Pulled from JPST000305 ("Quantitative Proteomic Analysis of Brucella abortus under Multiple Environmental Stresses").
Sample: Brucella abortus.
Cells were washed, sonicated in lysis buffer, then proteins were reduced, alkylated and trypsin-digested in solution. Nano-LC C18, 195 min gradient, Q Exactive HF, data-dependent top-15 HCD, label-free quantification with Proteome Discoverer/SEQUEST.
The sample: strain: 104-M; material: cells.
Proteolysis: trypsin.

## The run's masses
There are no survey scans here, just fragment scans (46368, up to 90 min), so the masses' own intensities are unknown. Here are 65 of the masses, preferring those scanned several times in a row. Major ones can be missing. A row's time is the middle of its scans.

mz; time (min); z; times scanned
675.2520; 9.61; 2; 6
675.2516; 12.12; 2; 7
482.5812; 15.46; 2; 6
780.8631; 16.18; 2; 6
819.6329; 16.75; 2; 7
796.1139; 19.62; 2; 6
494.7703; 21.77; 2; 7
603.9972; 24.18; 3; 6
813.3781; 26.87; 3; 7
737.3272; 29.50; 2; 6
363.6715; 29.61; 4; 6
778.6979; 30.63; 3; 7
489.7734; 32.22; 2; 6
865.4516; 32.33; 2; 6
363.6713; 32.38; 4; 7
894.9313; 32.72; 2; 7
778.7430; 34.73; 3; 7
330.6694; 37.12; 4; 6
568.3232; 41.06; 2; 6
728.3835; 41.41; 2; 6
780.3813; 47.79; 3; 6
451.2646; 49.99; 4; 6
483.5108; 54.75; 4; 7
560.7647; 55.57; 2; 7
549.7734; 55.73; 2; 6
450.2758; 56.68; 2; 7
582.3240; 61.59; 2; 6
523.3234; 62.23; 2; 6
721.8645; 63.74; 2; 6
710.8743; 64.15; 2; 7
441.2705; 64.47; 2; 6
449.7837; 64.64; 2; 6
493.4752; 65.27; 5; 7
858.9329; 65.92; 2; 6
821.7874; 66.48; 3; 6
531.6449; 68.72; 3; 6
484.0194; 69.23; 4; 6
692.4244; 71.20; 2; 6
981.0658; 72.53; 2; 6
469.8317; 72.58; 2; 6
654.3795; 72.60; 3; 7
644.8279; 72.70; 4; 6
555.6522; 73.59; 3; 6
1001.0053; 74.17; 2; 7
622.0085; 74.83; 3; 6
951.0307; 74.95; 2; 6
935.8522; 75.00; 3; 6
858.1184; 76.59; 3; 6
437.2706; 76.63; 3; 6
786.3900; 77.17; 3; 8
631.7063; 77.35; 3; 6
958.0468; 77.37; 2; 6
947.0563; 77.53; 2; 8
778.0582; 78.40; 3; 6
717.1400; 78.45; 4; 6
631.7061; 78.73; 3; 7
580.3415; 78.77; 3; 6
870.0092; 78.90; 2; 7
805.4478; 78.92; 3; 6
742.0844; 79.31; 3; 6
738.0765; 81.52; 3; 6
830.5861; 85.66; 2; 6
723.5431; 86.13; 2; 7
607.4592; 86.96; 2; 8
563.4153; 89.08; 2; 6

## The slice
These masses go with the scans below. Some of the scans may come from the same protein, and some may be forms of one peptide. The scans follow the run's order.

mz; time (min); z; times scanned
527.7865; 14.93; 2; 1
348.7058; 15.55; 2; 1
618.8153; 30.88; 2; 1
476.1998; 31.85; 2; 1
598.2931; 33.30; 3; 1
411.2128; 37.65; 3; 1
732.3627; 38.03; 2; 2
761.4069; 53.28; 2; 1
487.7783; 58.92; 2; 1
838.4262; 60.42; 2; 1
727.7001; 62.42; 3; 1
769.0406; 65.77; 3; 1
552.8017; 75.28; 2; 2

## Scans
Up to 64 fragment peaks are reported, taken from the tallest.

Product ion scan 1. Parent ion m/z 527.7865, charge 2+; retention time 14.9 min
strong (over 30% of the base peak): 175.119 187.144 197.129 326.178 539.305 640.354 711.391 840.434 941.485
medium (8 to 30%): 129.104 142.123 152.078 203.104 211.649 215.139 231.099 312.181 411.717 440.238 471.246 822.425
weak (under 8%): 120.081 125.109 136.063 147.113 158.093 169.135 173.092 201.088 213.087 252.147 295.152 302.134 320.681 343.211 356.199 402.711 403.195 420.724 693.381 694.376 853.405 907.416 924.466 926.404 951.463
Interpreted peaks: y1 at 175.119 | y2 at 312.181 | y3 at 440.238 | y4 at 539.305 | y5 at 640.354 | y5(2+) at 320.681 | y6 at 711.391 | y6(2+) at 356.199 | y7 at 840.434 | y7(2+) at 420.724 | y8 at 941.485 | y8(2+) at 471.246 | b2 at 215.139 | y1-NH3 at 158.093 | y2-NH3 at 295.152 | y6-H2O at 693.381 | y7-H2O at 822.425 | y7-H2O(2+) at 411.717 | b2-H2O at 197.129 | a2 at 187.144 | int AT at 173.092 | int EA at 201.088 | int TE-CO at 203.104 | int TE-H2O at 213.087 | int TE at 231.099 | int TEA at 302.134
Sequence: LTEATVQHR, probability 0.99

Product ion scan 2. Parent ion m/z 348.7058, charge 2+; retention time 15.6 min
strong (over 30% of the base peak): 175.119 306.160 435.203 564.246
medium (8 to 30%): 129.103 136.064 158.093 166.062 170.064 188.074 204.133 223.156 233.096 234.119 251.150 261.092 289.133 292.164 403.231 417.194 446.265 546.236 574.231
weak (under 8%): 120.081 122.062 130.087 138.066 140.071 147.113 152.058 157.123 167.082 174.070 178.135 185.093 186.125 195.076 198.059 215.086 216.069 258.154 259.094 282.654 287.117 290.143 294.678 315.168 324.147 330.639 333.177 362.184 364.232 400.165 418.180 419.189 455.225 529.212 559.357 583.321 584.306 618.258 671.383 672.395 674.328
Interpreted peaks: nothing assigned
Sequence: no confident match

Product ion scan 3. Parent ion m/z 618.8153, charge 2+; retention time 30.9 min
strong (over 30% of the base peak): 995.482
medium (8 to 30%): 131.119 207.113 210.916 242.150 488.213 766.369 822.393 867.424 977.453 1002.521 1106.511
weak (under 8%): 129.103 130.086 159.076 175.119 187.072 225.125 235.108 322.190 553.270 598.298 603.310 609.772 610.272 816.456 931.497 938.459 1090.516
Interpreted peaks: y1 at 175.119 | y5 at 603.310 | y6 at 766.369 | y7 at 867.424 | y8 at 938.459 | y9 at 995.482 | b2 at 242.150 | y10-NH3 at 1106.511 | y10-H2O(2+) at 553.270 | b2-NH3 at 225.125
Sequence: LQGATYEEVAR, probability 0.99

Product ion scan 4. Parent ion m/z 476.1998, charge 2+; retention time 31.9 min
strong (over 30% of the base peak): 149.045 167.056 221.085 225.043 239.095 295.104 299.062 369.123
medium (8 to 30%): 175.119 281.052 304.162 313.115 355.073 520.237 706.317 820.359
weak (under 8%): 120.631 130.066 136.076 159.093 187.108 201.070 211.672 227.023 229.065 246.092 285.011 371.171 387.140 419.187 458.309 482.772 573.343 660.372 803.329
Interpreted peaks: nothing assigned
Sequence: no confident match

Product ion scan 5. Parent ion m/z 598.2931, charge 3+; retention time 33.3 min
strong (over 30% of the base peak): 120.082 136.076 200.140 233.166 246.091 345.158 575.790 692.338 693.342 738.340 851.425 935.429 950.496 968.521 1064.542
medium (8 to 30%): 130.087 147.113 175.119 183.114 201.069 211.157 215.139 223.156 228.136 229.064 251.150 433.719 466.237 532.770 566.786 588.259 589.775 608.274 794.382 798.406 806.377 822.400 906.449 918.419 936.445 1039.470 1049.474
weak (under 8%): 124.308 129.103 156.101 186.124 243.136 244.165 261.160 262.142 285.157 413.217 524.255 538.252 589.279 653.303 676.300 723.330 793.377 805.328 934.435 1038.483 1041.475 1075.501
Interpreted peaks: nothing assigned
Sequence: unassigned

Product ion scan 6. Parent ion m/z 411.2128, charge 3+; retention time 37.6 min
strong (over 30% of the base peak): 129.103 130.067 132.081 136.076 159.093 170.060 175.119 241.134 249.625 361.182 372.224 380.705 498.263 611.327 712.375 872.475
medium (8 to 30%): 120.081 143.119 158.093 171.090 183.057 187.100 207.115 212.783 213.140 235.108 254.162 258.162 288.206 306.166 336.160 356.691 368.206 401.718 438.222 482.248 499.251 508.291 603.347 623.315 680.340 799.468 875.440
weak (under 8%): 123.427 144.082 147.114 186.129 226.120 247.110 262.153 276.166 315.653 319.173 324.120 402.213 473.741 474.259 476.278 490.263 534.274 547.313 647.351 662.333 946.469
Interpreted peaks: y1 at 175.119 | y3 at 361.182 | y4(2+) at 249.625 | y5 at 611.327 | y5(2+) at 306.166 | y6 at 712.375 | y6(2+) at 356.691 | y7 at 875.440 | y7(2+) at 438.222 | y8 at 946.469 | y8(2+) at 473.741 | y1-NH3 at 158.093 | a2 at 258.162 | Imm-Y at 136.076 | Imm-W at 159.093
Sequence: WVAYTLHGER, probability 0.99

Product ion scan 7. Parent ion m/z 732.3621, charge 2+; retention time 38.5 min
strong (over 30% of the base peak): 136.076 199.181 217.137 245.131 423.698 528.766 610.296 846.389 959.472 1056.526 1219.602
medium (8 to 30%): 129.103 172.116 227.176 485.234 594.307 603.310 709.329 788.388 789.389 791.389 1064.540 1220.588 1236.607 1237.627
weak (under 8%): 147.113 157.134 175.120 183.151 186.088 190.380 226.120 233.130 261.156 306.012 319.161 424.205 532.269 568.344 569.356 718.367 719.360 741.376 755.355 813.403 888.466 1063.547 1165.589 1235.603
Interpreted peaks: y1 at 175.120 | y5 at 594.307 | y6 at 709.329 | y7 at 846.389 | y7(2+) at 423.698 | y8 at 959.472 | y9 at 1056.526 | y9(2+) at 528.766 | y10(2+) at 610.296 | b2 at 245.131 | a2 at 217.137 | Imm-Y at 136.076
Sequence: MIYPIHDQYGAR, probability 0.99

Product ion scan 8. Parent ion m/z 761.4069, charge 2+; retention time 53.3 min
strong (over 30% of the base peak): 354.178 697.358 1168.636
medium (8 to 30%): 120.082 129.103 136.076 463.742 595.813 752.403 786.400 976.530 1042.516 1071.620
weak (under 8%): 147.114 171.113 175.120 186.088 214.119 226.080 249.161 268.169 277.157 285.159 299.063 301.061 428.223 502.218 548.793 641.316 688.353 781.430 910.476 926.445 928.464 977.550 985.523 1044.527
Interpreted peaks: nothing assigned
Sequence: unassigned

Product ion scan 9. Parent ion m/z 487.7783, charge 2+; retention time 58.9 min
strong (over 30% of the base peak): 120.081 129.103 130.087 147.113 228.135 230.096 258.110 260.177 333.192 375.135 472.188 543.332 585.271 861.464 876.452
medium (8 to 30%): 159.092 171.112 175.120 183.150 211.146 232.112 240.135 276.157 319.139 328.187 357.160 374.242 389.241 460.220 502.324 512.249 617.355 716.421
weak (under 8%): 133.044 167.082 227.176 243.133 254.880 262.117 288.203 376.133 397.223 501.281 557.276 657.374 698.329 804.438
Interpreted peaks: y1 at 147.113 | y2 at 333.192 | y4 at 543.332 | y5 at 657.374 | y6 at 804.438 | y7 at 861.464 | b2 at 171.112 | y1-H2O at 129.103 | y1-NH3 at 130.087 | b5-NH3 at 512.249 | int GFN at 319.139 | int PLW at 397.223 | Imm-F at 120.081 | Imm-W at 159.092
Sequence: IGFNPLWK, probability 0.99

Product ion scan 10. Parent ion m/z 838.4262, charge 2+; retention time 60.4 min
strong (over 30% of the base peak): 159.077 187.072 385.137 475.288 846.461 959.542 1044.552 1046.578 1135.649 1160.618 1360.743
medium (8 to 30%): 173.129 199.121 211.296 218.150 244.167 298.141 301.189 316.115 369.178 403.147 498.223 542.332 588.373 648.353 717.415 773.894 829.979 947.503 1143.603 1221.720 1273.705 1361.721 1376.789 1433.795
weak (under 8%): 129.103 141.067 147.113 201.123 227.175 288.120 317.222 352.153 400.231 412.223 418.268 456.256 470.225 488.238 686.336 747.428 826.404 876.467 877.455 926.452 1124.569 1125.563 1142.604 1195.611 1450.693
Interpreted peaks: y9 at 1046.578 | y10 at 1160.618 | y11 at 1273.705 | y12 at 1360.743 | y14(2+) at 773.894 | b3 at 316.115 | b4 at 403.147 | y10-H2O at 1142.604 | y10-NH3 at 1143.603 | b4-H2O at 385.137 | b5-H2O at 498.223 | a3 at 288.120
Sequence: EDASINLQAVVEMTR, probability 0.55 / something unlisted, probability 0.45

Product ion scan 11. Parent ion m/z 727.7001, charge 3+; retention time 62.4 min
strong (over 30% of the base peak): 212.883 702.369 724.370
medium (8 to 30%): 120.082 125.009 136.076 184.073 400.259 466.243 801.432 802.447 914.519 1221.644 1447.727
Interpreted peaks: y4 at 466.243 | y6 at 702.369 | y7 at 801.432 | y8 at 914.519 | y11 at 1221.644 | y13 at 1447.727 | y13(2+) at 724.370 | b3-H2O at 184.073 | Imm-F at 120.082 | Imm-Y at 136.076
Sequence: GGSASFNLPEGSYLVHVAYGR, probability 0.90

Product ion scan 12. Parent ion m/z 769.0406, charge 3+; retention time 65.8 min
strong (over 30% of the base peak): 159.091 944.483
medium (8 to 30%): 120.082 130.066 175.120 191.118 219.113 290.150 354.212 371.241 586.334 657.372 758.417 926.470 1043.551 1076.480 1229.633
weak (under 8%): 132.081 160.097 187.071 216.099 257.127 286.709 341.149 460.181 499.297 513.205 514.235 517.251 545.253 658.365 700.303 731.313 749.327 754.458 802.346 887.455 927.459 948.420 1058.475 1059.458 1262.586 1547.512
Interpreted peaks: y1 at 175.120 | y3 at 371.241 | y4 at 499.297 | y5 at 586.334 | y6 at 657.372 | y7 at 758.417 | y8 at 887.455 | y9 at 944.483 | y10 at 1043.551 | y11 at 1229.633 | b2 at 219.113 | b3 at 290.150 | b7 at 749.327 | b9 at 948.420 | b10 at 1076.480 | y3-NH3 at 354.212 | y9-H2O at 926.470 | y9-NH3 at 927.459 | b5-H2O at 545.253 | b7-H2O at 731.313 | b8-H2O at 802.346 | b10-H2O at 1058.475 | b10-NH3 at 1059.458 | a2 at 191.118 | int DA at 187.071 | int SQ at 216.099 | int QQ at 257.127 | int ASWD at 460.181 | Imm-F at 120.082 | Imm-W at 159.091 | Imm-W 13C at 160.097
Sequence: AFASWDAAQQWVGETASQPVR, probability 0.99

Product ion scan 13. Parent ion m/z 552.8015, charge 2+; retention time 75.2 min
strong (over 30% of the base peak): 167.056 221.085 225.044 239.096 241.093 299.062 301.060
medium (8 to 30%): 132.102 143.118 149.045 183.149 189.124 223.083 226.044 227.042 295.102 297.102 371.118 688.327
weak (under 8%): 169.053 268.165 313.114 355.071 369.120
Interpreted peaks: nothing assigned
Sequence: unknown

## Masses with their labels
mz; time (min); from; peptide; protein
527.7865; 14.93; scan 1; LTEATVQHR; Uncharacterized protein (Q57D66)
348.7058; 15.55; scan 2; unknown; -
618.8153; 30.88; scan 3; LQGATYEEVAR; hutI
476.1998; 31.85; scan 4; unknown; -
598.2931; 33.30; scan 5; unknown; -
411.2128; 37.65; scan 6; WVAYTLHGER; Uncharacterized protein (Q578C1)
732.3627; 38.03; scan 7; MIYPIHDQYGAR; Uncharacterized protein (Q578C1)
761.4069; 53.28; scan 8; unknown; -
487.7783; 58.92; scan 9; IGFNPLWK; hutI
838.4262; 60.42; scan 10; EDASINLQAVVEMTR (uncertain); ureG1, if the peptide is right
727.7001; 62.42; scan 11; GGSASFNLPEGSYLVHVAYGR; Uncharacterized protein (Q57D66)
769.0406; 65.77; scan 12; AFASWDAAQQWVGETASQPVR; Uncharacterized protein (Q578C1)
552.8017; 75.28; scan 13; unknown; -

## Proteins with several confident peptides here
- Scans 1 and 11: 2 peptides of Uncharacterized protein (BruAb1_1075, Q57D66). These scans cover residues 113-133 and 232-240 of its 330 residues.
- Scans 3 and 9: 2 peptides of Imidazolonepropionase (hutI, Q579E7). These scans cover residues 90-100 and 391-398 of its 405 residues.
- Scans 6, 7 and 12: 3 peptides of Uncharacterized protein (BruAb2_0601, Q578C1). These scans cover residues 33-44, 60-69 and 71-91 of its 97 residues.